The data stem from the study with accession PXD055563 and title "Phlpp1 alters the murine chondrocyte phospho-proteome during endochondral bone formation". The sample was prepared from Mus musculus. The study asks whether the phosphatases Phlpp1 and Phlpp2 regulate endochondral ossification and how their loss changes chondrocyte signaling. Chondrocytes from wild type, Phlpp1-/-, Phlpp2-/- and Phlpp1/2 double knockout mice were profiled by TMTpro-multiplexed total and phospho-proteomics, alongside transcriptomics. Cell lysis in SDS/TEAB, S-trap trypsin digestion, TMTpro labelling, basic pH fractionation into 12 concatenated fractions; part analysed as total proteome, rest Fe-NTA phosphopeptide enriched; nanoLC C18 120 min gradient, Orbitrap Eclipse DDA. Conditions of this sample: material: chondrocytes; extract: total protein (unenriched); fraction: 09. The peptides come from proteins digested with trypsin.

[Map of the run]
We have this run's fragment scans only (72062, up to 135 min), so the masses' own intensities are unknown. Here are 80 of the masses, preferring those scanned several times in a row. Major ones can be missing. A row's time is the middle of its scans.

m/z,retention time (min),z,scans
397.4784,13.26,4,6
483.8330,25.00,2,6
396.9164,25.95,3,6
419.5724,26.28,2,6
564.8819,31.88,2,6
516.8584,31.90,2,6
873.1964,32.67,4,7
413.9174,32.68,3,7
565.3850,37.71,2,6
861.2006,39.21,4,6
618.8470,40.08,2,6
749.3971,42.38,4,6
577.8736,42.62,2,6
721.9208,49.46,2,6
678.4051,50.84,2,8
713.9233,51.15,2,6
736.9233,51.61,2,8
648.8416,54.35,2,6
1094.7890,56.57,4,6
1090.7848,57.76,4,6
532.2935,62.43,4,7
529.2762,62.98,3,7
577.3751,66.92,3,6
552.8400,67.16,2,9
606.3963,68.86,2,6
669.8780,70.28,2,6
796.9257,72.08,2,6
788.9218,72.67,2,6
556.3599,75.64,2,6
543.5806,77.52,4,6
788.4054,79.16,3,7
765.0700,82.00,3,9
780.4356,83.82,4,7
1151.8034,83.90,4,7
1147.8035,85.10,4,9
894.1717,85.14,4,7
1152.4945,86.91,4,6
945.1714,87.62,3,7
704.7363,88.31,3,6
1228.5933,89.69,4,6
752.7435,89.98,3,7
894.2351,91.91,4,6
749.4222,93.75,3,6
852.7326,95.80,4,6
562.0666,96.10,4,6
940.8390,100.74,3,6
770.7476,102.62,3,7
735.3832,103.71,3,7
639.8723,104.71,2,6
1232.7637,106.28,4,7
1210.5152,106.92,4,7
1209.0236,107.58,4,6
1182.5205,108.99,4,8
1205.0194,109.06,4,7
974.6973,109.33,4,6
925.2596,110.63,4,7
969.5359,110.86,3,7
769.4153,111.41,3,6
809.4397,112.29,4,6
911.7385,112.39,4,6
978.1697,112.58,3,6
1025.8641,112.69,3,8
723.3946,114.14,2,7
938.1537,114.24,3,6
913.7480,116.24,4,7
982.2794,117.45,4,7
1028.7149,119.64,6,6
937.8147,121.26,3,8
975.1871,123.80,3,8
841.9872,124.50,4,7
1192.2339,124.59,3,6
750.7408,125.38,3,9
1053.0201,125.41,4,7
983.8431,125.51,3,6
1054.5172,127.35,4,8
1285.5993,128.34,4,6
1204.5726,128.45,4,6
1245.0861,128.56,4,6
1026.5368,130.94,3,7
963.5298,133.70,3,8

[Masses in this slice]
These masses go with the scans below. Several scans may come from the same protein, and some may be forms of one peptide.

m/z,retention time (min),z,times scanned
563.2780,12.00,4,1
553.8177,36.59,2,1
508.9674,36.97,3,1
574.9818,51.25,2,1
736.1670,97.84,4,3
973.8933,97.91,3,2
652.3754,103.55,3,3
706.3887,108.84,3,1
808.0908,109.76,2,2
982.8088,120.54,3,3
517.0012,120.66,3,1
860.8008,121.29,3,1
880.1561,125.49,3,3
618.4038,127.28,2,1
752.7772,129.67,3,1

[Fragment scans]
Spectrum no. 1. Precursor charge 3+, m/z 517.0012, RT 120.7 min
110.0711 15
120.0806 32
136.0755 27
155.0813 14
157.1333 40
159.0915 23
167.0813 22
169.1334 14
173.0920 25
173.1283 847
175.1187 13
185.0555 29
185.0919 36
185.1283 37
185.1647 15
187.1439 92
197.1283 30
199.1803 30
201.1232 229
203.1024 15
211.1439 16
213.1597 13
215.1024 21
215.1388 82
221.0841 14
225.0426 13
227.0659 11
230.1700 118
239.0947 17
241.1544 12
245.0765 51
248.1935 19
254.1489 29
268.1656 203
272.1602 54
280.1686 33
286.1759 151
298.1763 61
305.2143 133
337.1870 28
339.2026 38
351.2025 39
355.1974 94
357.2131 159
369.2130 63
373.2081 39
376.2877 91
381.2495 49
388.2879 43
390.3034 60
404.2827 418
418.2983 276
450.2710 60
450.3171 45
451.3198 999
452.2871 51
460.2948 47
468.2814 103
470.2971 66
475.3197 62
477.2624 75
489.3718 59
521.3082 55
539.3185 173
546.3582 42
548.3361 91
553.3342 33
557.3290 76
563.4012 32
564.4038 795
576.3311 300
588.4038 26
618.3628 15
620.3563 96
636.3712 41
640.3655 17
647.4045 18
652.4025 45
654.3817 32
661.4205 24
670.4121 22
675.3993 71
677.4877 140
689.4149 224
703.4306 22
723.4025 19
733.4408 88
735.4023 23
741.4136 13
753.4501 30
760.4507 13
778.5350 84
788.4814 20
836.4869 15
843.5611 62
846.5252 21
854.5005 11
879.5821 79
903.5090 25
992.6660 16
Peptide call: SIATLAITTLLK(tmtpro) (99%)
Ions assigned: 155.0813 = AT-H2O internal, 157.1333 = IA-CO internal, 173.0920 = AT internal, 173.1283 = a2, 185.0919 = TT-H2O internal, 185.1283 = IA internal, 187.1439 = TL-CO internal, 197.1283 = TL-H2O internal, 201.1232 = b2, 203.1024 = TT internal, 215.1388 = TL internal, 254.1489 = b3-H2O, 268.1656 = IAT-H2O internal, 272.1602 = b3, 286.1759 = IAT internal, 305.2143 = tag ion, 355.1974 = b4-H2O, 357.2131 = ATLA internal, 373.2081 = b4, 451.3198 = y1, 468.2814 = b5-H2O, 539.3185 = b6-H2O, 557.3290 = b6, 564.4038 = y2, 652.4025 = b7-H2O, 670.4121 = b7, 677.4877 = y3, 753.4501 = b8-H2O, 778.5350 = y4, 854.5005 = b9-H2O, 879.5821 = y5, 992.6660 = y6

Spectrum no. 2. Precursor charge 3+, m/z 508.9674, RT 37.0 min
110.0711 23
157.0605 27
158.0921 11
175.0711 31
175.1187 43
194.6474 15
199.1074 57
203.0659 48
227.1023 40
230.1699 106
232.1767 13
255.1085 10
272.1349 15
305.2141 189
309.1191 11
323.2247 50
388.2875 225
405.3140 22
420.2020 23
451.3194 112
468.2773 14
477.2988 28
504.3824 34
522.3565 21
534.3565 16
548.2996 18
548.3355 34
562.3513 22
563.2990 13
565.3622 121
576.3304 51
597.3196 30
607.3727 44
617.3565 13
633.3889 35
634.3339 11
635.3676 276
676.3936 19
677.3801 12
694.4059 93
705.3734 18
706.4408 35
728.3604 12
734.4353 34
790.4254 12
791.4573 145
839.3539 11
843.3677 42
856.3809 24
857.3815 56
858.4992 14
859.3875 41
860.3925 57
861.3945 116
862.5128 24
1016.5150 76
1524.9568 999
Peptide call: SDK(tmtpro)VPENK(tmtpro) (99%)
Ions assigned: 175.0711 = a2, 203.0659 = b2, 305.2141 = tag ion, 451.3194 = y1, 548.3355 = y2-NH3, 565.3622 = y2, 607.3727 = a3, 617.3565 = b3-H2O, 635.3676 = b3, 676.3936 = y3-H2O, 677.3801 = y3-NH3, 694.4059 = y3, 706.4408 = a4, 734.4353 = b4, 791.4573 = y4

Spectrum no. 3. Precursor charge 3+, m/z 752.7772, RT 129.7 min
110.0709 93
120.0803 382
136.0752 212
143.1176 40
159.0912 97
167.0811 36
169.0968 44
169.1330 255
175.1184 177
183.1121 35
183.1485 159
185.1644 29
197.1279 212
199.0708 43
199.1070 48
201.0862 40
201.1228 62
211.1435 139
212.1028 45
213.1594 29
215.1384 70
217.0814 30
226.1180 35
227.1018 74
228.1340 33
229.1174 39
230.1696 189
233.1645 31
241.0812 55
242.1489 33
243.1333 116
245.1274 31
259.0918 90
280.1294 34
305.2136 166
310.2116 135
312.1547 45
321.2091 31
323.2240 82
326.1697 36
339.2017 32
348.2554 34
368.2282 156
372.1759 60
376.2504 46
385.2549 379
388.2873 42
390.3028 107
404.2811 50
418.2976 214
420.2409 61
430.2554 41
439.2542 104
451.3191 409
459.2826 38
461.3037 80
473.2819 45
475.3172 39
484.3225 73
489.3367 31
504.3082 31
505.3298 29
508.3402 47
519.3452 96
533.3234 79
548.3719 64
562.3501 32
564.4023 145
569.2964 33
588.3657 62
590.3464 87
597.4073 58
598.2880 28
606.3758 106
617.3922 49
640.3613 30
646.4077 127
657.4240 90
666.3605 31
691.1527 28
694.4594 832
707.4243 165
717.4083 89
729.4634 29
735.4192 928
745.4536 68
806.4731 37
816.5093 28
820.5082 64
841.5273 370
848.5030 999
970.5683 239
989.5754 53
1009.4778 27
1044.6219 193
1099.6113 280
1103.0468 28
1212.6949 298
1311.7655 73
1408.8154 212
Peptide call: (tmtpro)-LTSEIPVLEEFPLVPIR (99%)
Ions assigned: 120.0803 = immonium F, 169.1330 = PV-CO internal, 175.1184 = y1, 183.1485 = IP-CO internal, 185.1644 = VL-CO internal, 197.1279 = PV internal, 199.0708 = SE-H2O internal, 211.1435 = IP internal, 213.1594 = VL internal, 215.1384 = EI-CO internal, 217.0814 = SE internal, 241.0812 = EE-H2O internal, 243.1333 = EI internal, 245.1274 = FP internal, 259.0918 = EE internal, 305.2136 = tag ion, 310.2116 = IPV internal, 368.2282 = y3-NH3, 372.1759 = LEE internal, 385.2549 = y3, 390.3028 = a1, 418.2976 = b1, 439.2542 = EIPV internal, 484.3225 = y4, 519.3452 = b2, 588.3657 = b3-H2O, 597.4073 = y5, 606.3758 = b3, 694.4594 = y6, 707.4243 = a4, 717.4083 = b4-H2O, 735.4192 = b4, 820.5082 = a5, 841.5273 = y7, 848.5030 = b5, 970.5683 = y8, 1044.6219 = b7, 1099.6113 = y9, 1212.6949 = y10, 1311.7655 = y11, 1408.8154 = y12

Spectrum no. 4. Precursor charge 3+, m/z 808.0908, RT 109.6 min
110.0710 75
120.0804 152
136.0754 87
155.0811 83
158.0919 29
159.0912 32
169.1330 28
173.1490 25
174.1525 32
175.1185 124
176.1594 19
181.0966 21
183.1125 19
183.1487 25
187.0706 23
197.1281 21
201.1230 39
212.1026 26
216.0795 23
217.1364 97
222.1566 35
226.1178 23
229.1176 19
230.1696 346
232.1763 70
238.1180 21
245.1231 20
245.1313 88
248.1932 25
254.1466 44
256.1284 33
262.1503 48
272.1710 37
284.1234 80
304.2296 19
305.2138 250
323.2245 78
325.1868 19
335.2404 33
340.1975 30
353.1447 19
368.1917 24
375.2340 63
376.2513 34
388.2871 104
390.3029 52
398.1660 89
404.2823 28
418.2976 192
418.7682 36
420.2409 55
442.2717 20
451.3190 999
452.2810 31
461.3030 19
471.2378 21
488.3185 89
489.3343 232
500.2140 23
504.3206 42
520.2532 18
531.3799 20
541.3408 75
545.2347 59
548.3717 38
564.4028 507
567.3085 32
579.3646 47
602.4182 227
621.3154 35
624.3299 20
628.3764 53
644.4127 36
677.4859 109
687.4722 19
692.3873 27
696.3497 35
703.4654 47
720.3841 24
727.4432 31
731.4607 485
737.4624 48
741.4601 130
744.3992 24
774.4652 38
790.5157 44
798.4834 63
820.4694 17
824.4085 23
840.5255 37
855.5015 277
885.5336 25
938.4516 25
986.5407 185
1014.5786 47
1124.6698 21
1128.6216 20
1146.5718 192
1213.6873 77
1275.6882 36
Peptide call: (tmtpro)-LALEPGENFC(cam)MGGPGVILSR with an M+1 precursor (99%)
Ions assigned: 120.0804 = immonium F, 158.0919 = y1-NH3, 175.1185 = y1, 212.1026 = GGP internal, 245.1231 = y2-NH3, 262.1503 = y2, 284.1234 = EPG internal, 305.2138 = tag ion, 375.2340 = y3, 390.3029 = a1, 398.1660 = PGEN internal, 418.2976 = b1, 488.3185 = y4, 489.3343 = b2, 545.2347 = PGENF internal, 602.4182 = b3, 644.4127 = y6, 703.4654 = a4, 731.4607 = b4, 741.4601 = y7, 798.4834 = y8, 855.5015 = y9, 885.5336 = b6, 986.5407 = y10, 1014.5786 = b7, 1128.6216 = b8, 1146.5718 = y11, 1275.6882 = b9

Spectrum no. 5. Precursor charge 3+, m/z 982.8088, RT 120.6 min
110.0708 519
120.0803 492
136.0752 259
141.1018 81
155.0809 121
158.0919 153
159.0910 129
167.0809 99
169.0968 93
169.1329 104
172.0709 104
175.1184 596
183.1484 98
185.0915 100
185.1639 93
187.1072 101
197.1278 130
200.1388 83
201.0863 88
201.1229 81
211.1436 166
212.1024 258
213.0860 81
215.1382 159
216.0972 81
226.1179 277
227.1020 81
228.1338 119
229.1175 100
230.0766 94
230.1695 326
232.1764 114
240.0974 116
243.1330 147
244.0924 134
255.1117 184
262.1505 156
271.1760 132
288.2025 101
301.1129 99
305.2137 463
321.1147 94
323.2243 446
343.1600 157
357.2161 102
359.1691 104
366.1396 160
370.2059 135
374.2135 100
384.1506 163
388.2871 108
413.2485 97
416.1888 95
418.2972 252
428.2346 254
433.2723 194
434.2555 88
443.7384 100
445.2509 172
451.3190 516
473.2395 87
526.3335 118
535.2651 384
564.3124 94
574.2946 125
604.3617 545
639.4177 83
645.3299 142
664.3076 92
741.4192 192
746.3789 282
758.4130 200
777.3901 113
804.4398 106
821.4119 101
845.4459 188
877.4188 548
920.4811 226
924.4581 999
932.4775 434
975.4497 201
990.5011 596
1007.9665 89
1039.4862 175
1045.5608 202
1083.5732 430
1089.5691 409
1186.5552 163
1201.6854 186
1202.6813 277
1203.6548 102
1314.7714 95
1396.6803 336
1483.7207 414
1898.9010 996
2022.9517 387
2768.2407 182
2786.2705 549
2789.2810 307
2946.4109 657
Peptide call: (tmtpro)-QLEEEDGSRDSPLFDFIESC(cam)LR (99%)
Ions assigned: 120.0803 = immonium F, 158.0919 = y1-NH3, 175.1184 = y1, 271.1760 = y2-NH3, 288.2025 = y2, 305.2137 = tag ion, 359.1691 = SRD internal, 416.1888 = DGSR internal, 433.2723 = b1, 473.2395 = PLFD internal, 535.2651 = y4, 664.3076 = y5, 777.3901 = y6, 804.4398 = b4, 924.4581 = y7, 1039.4862 = y8, 1186.5552 = y9, 1396.6803 = y11, 1483.7207 = y12, 1898.9010 = y16, 2022.9517 = b15, 2946.4109 = prec

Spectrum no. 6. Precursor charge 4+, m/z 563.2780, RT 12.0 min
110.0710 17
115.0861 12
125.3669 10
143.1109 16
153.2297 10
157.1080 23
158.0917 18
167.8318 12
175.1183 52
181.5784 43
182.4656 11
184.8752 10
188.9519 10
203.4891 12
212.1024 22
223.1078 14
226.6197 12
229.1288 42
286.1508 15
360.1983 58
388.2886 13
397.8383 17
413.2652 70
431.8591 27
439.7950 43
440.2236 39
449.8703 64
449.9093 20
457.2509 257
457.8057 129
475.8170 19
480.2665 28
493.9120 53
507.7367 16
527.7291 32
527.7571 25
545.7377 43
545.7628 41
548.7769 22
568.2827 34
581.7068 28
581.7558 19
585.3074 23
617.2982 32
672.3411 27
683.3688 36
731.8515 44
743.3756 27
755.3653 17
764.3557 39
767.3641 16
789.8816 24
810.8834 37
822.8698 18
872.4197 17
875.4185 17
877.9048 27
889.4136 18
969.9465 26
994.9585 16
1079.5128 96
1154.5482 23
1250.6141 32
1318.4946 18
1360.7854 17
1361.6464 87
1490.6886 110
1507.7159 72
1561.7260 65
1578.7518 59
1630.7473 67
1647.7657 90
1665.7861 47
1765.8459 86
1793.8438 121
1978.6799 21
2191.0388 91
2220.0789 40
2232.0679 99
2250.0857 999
Peptide call: RRPSPEGC(cam)RPGQEASQPGGAR (99%)
Ions assigned: 157.1080 = b2^2, 158.0917 = y1-NH3, 175.1183 = y1, 212.1024 = PGG internal, 229.1288 = y5^2, 286.1508 = y3-NH3, 360.1983 = y4, 440.2236 = y5-NH3, 457.2509 = y5, 480.2665 = b4-NH3, 548.7769 = b9^2, 568.2827 = y6-NH3, 585.3074 = y6, 617.2982 = b11-NH3^2, 672.3411 = y7, 743.3756 = y8, 764.3557 = y15^2, 789.8816 = b14^2, 872.4197 = y9, 1079.5128 = b9-NH3, 1154.5482 = y12, 1250.6141 = b11, 1361.6464 = b12-NH3, 1490.6886 = b13-NH3, 1507.7159 = b13, 1561.7260 = b14-NH3, 1578.7518 = b14, 1647.7657 = b15-H2O, 1665.7861 = b15, 1765.8459 = a16, 1793.8438 = b16, 2250.0857 = prec

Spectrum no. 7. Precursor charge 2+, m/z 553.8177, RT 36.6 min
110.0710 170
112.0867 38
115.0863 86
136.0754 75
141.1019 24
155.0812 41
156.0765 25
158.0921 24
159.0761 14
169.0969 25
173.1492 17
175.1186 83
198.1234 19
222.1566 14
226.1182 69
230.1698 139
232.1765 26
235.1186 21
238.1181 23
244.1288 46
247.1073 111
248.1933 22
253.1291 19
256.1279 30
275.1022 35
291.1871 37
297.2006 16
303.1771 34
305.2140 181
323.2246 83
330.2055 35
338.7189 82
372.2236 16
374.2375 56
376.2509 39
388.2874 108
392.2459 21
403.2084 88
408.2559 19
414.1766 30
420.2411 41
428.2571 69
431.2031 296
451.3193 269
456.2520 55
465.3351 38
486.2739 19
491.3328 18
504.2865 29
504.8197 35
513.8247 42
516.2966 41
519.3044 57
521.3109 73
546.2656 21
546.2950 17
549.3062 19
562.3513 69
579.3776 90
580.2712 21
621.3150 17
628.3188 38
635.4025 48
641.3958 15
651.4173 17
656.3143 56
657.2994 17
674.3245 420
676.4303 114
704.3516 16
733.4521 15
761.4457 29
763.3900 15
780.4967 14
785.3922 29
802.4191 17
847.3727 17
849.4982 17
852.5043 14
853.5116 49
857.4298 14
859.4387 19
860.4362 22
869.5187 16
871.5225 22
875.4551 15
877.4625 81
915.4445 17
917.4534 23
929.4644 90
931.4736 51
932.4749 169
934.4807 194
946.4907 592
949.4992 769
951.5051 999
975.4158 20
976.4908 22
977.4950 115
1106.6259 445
Peptide call: unknown

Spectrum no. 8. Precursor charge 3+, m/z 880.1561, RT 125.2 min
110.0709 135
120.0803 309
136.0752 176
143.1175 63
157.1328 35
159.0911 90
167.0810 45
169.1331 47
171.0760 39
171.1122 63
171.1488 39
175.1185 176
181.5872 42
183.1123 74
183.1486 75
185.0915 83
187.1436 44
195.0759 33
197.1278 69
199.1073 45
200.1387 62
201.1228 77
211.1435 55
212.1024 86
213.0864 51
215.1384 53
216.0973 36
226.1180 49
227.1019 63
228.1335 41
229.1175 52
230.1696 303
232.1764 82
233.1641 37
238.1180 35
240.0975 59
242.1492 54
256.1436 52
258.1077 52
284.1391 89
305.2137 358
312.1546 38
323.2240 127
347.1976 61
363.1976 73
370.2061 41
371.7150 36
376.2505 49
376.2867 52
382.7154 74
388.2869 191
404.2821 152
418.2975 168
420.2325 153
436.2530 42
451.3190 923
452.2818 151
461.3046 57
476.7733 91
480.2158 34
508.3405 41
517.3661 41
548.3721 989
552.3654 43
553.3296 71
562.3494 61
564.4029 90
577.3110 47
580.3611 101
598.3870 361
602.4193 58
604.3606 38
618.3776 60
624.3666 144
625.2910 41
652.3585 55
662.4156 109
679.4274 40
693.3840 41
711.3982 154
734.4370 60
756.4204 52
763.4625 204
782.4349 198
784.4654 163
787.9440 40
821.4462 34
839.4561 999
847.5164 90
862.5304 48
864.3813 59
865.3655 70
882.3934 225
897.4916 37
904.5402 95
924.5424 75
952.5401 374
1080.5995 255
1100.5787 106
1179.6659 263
Peptide call: unknown

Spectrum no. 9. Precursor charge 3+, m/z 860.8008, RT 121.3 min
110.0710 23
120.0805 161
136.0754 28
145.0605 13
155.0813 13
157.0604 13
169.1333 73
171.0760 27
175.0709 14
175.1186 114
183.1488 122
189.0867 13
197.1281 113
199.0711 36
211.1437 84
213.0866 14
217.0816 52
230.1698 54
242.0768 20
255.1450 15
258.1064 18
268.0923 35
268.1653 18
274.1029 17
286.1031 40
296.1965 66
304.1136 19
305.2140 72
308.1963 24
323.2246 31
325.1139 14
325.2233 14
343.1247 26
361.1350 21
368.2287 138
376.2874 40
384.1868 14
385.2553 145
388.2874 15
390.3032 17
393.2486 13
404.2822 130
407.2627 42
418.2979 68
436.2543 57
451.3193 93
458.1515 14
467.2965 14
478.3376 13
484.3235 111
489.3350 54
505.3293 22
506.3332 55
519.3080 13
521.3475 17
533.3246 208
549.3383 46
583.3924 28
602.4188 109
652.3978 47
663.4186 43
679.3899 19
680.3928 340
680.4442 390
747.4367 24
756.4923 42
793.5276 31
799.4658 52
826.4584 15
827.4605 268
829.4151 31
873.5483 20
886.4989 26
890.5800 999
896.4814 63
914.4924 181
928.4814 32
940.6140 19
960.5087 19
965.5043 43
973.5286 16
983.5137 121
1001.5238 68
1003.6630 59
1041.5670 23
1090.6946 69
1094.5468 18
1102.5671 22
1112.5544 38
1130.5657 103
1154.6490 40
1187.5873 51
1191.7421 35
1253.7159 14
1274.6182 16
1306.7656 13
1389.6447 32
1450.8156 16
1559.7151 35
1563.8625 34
Peptide call: (tmtpro)-VEFFSSEGSDTSIPIPVVPLR (99%)
Ions assigned: 120.0805 = immonium F, 145.0605 = GS internal, 157.0604 = SS-H2O internal, 169.1333 = PV-CO internal, 171.0760 = TS-H2O internal, 175.0709 = SS internal, 175.1186 = y1, 183.1488 = IP-CO internal, 189.0867 = TS internal, 197.1281 = PV internal, 199.0711 = SE-H2O internal, 211.1437 = IP internal, 217.0816 = SE internal, 274.1029 = SEG internal, 286.1031 = SSE-H2O internal, 296.1965 = PVV internal, 304.1136 = SSE internal, 305.2140 = tag ion, 308.1963 = PIP internal, 361.1350 = SSEG internal, 368.2287 = y3-NH3, 376.2874 = a1, 385.2553 = y3, 393.2486 = PVVP internal, 404.2822 = b1, 407.2627 = PIPV internal, 467.2965 = y4-NH3, 484.3235 = y4, 505.3293 = a2, 506.3332 = PIPVV internal, 533.3246 = b2, 583.3924 = y5, 652.3978 = a3, 663.4186 = y6-NH3, 680.3928 = b3, 680.4442 = y6, 793.5276 = y7, 799.4658 = a4, 827.4605 = b4, 873.5483 = y8-NH3, 886.4989 = a5, 890.5800 = y8, 896.4814 = b5-H2O, 914.4924 = b5, 973.5286 = a6, 983.5137 = b6-H2O, 1001.5238 = b6, 1003.6630 = y9, 1090.6946 = y10, 1102.5671 = a7, 1112.5544 = b7-H2O, 1130.5657 = b7, 1187.5873 = b8, 1191.7421 = y11, 1274.6182 = b9, 1306.7656 = y12, 1389.6447 = b10, 1450.8156 = y14, 1559.7151 = b12-H2O

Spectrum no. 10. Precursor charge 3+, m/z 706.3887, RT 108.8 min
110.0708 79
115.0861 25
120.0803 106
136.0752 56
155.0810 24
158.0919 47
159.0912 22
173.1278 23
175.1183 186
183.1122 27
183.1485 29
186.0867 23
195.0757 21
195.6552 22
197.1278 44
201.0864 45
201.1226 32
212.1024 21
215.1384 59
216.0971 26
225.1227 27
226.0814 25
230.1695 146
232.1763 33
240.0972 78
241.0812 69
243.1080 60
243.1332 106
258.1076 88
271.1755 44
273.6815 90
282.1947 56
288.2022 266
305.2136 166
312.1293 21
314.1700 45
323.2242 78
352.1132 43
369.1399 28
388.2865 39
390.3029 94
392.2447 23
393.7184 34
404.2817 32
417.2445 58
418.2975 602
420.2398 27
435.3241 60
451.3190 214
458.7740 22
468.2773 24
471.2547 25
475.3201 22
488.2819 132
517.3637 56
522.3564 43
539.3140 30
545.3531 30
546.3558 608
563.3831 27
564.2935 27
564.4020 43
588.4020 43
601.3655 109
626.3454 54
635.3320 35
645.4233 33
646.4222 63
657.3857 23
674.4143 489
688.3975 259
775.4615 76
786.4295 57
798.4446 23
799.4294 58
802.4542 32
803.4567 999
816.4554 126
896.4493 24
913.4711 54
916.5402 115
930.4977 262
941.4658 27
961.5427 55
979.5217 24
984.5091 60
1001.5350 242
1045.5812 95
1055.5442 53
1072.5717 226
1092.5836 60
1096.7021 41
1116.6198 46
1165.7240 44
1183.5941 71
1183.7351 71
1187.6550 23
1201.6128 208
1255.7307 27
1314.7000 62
Peptide call: (tmtpro)-LQQELEAANQSLAELR (99%)
Ions assigned: 158.0919 = y1-NH3, 173.1278 = SL-CO internal, 175.1183 = y1, 183.1122 = SL-H2O internal, 186.0867 = AN internal, 201.0864 = EA internal, 201.1226 = SL internal, 215.1384 = EL-CO internal, 216.0971 = QS internal, 225.1227 = EL-H2O internal, 240.0972 = QE-H2O internal, 243.1080 = NQ internal, 243.1332 = EL internal, 258.1076 = QE internal, 271.1755 = y2-NH3, 288.2022 = y2, 305.2136 = tag ion, 314.1700 = LEA internal, 390.3029 = a1, 417.2445 = y3, 418.2975 = b1, 471.2547 = y4-NH3, 488.2819 = y4, 546.3558 = b2, 601.3655 = y5, 646.4222 = a3, 657.3857 = b3-NH3, 674.4143 = b3, 688.3975 = y6, 775.4615 = a4, 786.4295 = b4-NH3, 798.4446 = y7-H2O, 799.4294 = y7-NH3, 803.4567 = b4, 816.4554 = y7, 913.4711 = y8-NH3, 916.5402 = b5, 930.4977 = y8, 984.5091 = y9-NH3, 1001.5350 = y9, 1045.5812 = b6, 1055.5442 = y10-NH3, 1072.5717 = y10, 1116.6198 = b7, 1183.5941 = y11-H2O, 1187.6550 = b8, 1201.6128 = y11, 1314.7000 = y12

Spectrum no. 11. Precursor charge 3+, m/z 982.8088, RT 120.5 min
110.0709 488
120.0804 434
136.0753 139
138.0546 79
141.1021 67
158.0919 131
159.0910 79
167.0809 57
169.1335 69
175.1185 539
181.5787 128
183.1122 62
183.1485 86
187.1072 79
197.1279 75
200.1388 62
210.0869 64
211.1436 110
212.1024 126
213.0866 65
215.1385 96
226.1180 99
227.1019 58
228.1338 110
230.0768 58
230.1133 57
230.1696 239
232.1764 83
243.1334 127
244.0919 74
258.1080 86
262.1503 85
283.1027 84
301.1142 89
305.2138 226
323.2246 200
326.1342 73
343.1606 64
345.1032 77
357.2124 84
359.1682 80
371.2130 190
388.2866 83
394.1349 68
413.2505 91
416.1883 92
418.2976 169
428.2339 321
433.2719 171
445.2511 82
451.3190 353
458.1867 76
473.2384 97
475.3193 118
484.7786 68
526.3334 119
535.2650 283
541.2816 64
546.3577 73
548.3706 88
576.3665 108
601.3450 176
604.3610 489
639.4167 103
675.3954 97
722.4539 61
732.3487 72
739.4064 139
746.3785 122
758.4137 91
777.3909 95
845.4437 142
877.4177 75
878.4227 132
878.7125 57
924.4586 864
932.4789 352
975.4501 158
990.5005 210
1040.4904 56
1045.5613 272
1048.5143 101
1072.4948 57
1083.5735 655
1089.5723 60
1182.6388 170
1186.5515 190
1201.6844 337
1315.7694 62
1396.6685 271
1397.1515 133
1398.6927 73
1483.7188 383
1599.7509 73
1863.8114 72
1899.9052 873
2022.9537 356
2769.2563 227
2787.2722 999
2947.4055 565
Same precursor as scan 5 and at about the same time. Recurring here: that scan's b1, b15, y1, y4, y6, y7, y9 and y12.
Peptide call: (tmtpro)-QLEEEDGSRDSPLFDFIESC(cam)LR (99%)
Ions assigned: 120.0804 = immonium F, 158.0919 = y1-NH3, 175.1185 = y1, 305.2138 = tag ion, 359.1682 = SRD internal, 416.1883 = DGSR internal, 433.2719 = b1, 473.2384 = PLFD internal, 535.2650 = y4, 546.3577 = b2, 675.3954 = b3, 732.3487 = b10^2, 777.3909 = y6, 924.4586 = y7, 1048.5143 = b6, 1186.5515 = y9, 1483.7188 = y12, 2022.9537 = b15

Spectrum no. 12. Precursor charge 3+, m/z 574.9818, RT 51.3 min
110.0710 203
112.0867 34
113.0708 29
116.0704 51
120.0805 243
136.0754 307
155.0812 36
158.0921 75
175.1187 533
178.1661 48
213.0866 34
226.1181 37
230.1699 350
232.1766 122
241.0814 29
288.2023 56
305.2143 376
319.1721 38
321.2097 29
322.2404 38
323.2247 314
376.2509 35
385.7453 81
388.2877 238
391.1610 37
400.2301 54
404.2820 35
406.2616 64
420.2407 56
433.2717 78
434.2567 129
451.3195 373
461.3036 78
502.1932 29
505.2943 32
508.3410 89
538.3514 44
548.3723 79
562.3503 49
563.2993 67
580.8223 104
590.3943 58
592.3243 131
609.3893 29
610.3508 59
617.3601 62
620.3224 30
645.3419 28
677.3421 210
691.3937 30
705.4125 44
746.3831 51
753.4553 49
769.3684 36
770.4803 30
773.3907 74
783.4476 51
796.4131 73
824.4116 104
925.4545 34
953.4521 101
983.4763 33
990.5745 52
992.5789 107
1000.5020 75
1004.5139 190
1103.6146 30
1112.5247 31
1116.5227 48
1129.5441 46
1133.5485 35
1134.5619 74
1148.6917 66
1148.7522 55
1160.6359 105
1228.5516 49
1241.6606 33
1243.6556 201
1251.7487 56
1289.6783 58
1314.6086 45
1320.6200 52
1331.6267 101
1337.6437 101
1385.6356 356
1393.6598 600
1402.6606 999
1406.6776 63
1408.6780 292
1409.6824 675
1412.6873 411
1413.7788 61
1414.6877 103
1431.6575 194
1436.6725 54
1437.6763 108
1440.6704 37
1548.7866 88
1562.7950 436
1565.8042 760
Peptide call: (tmtpro)-EEGGFEYK(tmtpro)R (99%)
Ions assigned: 112.0867 = immonium R-NH3, 120.0805 = immonium F, 136.0754 = immonium Y, 158.0921 = y1-NH3, 175.1187 = y1, 305.2143 = tag ion, 385.7453 = y3^2, 391.1610 = EGGF internal, 406.2616 = a1, 434.2567 = b1, 563.2993 = b2, 580.8223 = y7^2, 590.3943 = y2-NH3, 592.3243 = a3, 620.3224 = b3, 645.3419 = y8^2, 677.3421 = b4, 753.4553 = y3-NH3, 770.4803 = y3, 796.4131 = a5, 824.4116 = b5, 925.4545 = a6, 953.4521 = b6, 1103.6146 = y6, 1116.5227 = b7, 1160.6359 = y7, 1289.6783 = y8

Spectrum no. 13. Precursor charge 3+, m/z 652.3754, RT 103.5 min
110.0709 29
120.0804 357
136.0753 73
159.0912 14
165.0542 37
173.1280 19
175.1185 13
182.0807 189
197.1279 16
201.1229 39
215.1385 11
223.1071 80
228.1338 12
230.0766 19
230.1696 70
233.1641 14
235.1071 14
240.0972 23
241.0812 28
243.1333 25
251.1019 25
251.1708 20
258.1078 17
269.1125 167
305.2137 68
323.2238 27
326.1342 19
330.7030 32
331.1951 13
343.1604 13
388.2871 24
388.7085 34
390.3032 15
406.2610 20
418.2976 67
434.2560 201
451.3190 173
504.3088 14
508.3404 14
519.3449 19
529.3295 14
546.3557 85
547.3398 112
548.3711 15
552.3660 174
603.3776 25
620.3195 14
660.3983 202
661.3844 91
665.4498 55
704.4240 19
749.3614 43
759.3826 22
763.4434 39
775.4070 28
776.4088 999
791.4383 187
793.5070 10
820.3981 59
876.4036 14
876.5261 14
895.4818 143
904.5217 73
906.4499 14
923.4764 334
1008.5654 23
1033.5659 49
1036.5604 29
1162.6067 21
Peptide call: (tmtpro)-LQNMLEEQLTK(tmtpro) (99%)
Ions assigned: 305.2137 = tag ion, 390.3032 = a1, 418.2976 = b1, 451.3190 = y1, 529.3295 = b2-NH3, 546.3557 = b2, 552.3660 = y2, 660.3983 = b3, 665.4498 = y3, 763.4434 = a4, 791.4383 = b4, 793.5070 = y4, 876.5261 = a5, 904.5217 = b5, 1033.5659 = b6, 1162.6067 = b7

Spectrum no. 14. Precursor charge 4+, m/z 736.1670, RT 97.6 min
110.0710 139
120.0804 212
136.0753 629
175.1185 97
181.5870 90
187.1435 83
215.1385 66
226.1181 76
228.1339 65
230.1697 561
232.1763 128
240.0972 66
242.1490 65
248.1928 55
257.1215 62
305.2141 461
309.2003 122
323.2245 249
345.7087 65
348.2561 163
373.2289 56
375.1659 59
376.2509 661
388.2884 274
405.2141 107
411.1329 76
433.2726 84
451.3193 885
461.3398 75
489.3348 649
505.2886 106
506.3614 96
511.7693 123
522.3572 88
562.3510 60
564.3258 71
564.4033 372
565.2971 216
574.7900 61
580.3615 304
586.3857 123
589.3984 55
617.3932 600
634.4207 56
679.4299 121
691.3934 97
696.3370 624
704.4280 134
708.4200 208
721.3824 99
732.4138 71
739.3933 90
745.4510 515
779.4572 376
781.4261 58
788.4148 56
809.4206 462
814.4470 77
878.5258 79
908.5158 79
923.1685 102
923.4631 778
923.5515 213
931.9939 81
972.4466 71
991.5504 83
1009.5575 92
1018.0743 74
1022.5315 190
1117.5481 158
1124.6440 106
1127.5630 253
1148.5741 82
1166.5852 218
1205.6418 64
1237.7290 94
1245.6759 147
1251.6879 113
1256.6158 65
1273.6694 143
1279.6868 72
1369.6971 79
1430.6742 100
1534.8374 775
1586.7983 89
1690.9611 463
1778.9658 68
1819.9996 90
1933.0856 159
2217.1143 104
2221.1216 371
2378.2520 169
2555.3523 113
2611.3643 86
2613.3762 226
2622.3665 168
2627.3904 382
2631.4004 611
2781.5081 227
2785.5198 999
Peptide call: (tmtpro)-ALQQYTLEPSEK(tmtpro)PFDLK(tmtpro) with a sodium ion in place of a proton (+21.982 Da); the site is not settled (90%)
Ions assigned: 120.0804 = immonium F, 136.0753 = immonium Y, 305.2141 = tag ion, 348.2561 = a1, 376.2509 = b1, 451.3193 = y1, 461.3398 = a2, 489.3348 = b2, 564.3258 = y9^3, 564.4033 = y2, 589.3984 = a3, 617.3932 = b3, 679.4299 = y3, 745.4510 = b4, 908.5158 = b5, 923.5515 = y5, 991.5504 = b6-H2O, 1009.5575 = b6, 1251.6879 = b8, 1586.7983 = b11, 1690.9611 = y9, 1819.9996 = y10, 1933.0856 = y11, 2378.2520 = b15

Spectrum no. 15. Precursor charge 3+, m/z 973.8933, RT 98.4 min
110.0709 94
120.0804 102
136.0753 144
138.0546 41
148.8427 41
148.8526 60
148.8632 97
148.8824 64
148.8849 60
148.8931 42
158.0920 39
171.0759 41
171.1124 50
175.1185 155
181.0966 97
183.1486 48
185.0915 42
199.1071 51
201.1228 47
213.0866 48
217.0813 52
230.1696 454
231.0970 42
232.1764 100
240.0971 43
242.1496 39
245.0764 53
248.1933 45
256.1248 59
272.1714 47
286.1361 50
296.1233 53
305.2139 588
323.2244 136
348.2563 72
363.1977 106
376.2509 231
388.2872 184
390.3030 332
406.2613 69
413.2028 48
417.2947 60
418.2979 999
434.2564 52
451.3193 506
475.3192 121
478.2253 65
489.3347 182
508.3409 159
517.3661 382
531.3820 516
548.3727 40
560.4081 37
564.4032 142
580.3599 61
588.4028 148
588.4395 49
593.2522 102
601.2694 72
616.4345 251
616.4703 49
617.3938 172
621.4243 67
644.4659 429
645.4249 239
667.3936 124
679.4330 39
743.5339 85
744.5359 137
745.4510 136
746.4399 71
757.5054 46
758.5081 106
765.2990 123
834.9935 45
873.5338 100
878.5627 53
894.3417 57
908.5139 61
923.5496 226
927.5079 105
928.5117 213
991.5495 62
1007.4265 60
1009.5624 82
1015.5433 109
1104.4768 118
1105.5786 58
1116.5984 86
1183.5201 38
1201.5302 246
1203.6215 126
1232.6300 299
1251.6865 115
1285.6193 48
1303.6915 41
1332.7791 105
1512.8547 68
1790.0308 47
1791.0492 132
Compared with scan 14, this peptide measures about 21.98 Da lighter. The peaks in common include scan 14's b4, b5, b6, b8, y1, y2, y3 and y5.
Peptide call: (tmtpro)-ALQQYTLEPSEK(tmtpro)PFDLK(tmtpro) (99%)
Ions assigned: 120.0804 = immonium F, 136.0753 = immonium Y, 305.2139 = tag ion, 348.2563 = a1, 376.2509 = b1, 451.3193 = y1, 489.3347 = b2, 564.4032 = y2, 617.3938 = b3, 679.4330 = y3, 745.4510 = b4, 834.9935 = y9^2, 908.5139 = b5, 923.5496 = y5, 991.5495 = b6-H2O, 1009.5624 = b6, 1251.6865 = b8

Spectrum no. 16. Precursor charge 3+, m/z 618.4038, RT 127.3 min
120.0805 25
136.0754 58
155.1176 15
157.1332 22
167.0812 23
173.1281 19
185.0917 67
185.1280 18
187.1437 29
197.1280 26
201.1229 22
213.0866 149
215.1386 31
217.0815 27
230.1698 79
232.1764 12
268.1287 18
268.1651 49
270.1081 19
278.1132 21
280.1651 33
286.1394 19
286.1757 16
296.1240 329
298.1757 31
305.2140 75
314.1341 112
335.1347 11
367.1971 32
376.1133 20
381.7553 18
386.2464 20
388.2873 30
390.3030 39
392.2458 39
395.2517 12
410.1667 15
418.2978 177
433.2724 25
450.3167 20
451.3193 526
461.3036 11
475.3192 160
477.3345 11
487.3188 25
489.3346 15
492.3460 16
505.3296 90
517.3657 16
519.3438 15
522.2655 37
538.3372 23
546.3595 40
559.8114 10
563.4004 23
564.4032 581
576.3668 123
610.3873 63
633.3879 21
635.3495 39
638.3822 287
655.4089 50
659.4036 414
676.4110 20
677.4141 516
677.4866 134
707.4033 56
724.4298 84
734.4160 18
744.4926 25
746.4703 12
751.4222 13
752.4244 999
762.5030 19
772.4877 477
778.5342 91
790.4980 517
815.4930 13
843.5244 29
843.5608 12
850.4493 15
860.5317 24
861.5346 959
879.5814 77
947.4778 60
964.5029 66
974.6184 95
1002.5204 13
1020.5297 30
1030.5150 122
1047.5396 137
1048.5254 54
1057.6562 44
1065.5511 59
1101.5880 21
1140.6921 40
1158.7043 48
Relative to scan 1, the neutral mass is about 304.21 Da heavier. Recurring here: scan 1's y1, y2, y3, y4 and y5. Shifted by that mass: that scan's b2 to 505.3296, b3 to 576.3668, b4 to 677.4141, b6 to 861.5346, b7 to 974.6184.
Peptide call: (tmtpro)-SIATLAITTLLK(tmtpro) (99%)
Ions assigned: 157.1332 = IA-CO internal, 185.1280 = IA internal, 187.1437 = TL-CO internal, 197.1280 = TL-H2O internal, 215.1386 = TL internal, 268.1651 = IAT-H2O internal, 286.1757 = IAT internal, 305.2140 = tag ion, 392.2458 = b1, 451.3193 = y1, 477.3345 = a2, 487.3188 = b2-H2O, 505.3296 = b2, 564.4032 = y2, 576.3668 = b3, 659.4036 = b4-H2O, 677.4141 = b4, 677.4866 = y3, 762.5030 = a5, 772.4877 = b5-H2O, 778.5342 = y4, 790.4980 = b5, 843.5244 = b6-H2O, 861.5346 = b6, 879.5814 = y5, 974.6184 = b7, 1057.6562 = b8-H2O, 1158.7043 = b9-H2O

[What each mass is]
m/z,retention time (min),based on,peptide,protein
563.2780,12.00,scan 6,RRPSPEGC(cam)RPGQEASQPGGAR,Chsy1
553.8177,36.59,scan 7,unknown,-
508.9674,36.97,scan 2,SDK(tmtpro)VPENK(tmtpro),Copg1 (or a close relative)
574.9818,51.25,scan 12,(tmtpro)-EEGGFEYK(tmtpro)R,Copg1
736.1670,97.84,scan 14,"(tmtpro)-ALQQYTLEPSEK(tmtpro)PFDLK(tmtpro) and a sodium ion in place of a proton (+21.982 Da), position not fixed by the fragments",Copg1
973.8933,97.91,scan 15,(tmtpro)-ALQQYTLEPSEK(tmtpro)PFDLK(tmtpro),Copg1
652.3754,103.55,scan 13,(tmtpro)-LQNMLEEQLTK(tmtpro),Gripap1
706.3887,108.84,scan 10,(tmtpro)-LQQELEAANQSLAELR,Gripap1
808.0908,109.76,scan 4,(tmtpro)-LALEPGENFC(cam)MGGPGVILSR with an M+1 precursor,Chsy1
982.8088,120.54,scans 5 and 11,(tmtpro)-QLEEEDGSRDSPLFDFIESC(cam)LR,Copg1
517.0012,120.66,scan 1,SIATLAITTLLK(tmtpro),Copg1 (or a close relative)
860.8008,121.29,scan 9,(tmtpro)-VEFFSSEGSDTSIPIPVVPLR,Chsy1
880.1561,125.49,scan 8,unknown,-
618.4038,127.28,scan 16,(tmtpro)-SIATLAITTLLK(tmtpro),Copg1 (or a close relative)
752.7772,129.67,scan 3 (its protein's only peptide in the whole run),(tmtpro)-LTSEIPVLEEFPLVPIR,Pole (rests on one peptide)

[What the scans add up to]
- Scans 1, 2, 5, 11, 12, 14, 15 and 16: 5 peptides of Coatomer subunit gamma-1 (Copg1, Q9QZE5). These scans cover residues 239-260, 339-350, 407-415, 561-577 and 816-823 of its 874 residues. 2 of the peptides could also come from a close relative.
- Scans 4, 6 and 9: 3 peptides of Chondroitin sulfate synthase 1 (Chsy1, Q6ZQ11). These scans cover residues 41-61, 116-136 and 209-228 of its 800 residues.
- Scans 10 and 13: 2 peptides of GRIP1-associated protein 1 (Gripap1, Q8VD04). These scans cover residues 277-292 and 760-770 of its 806 residues.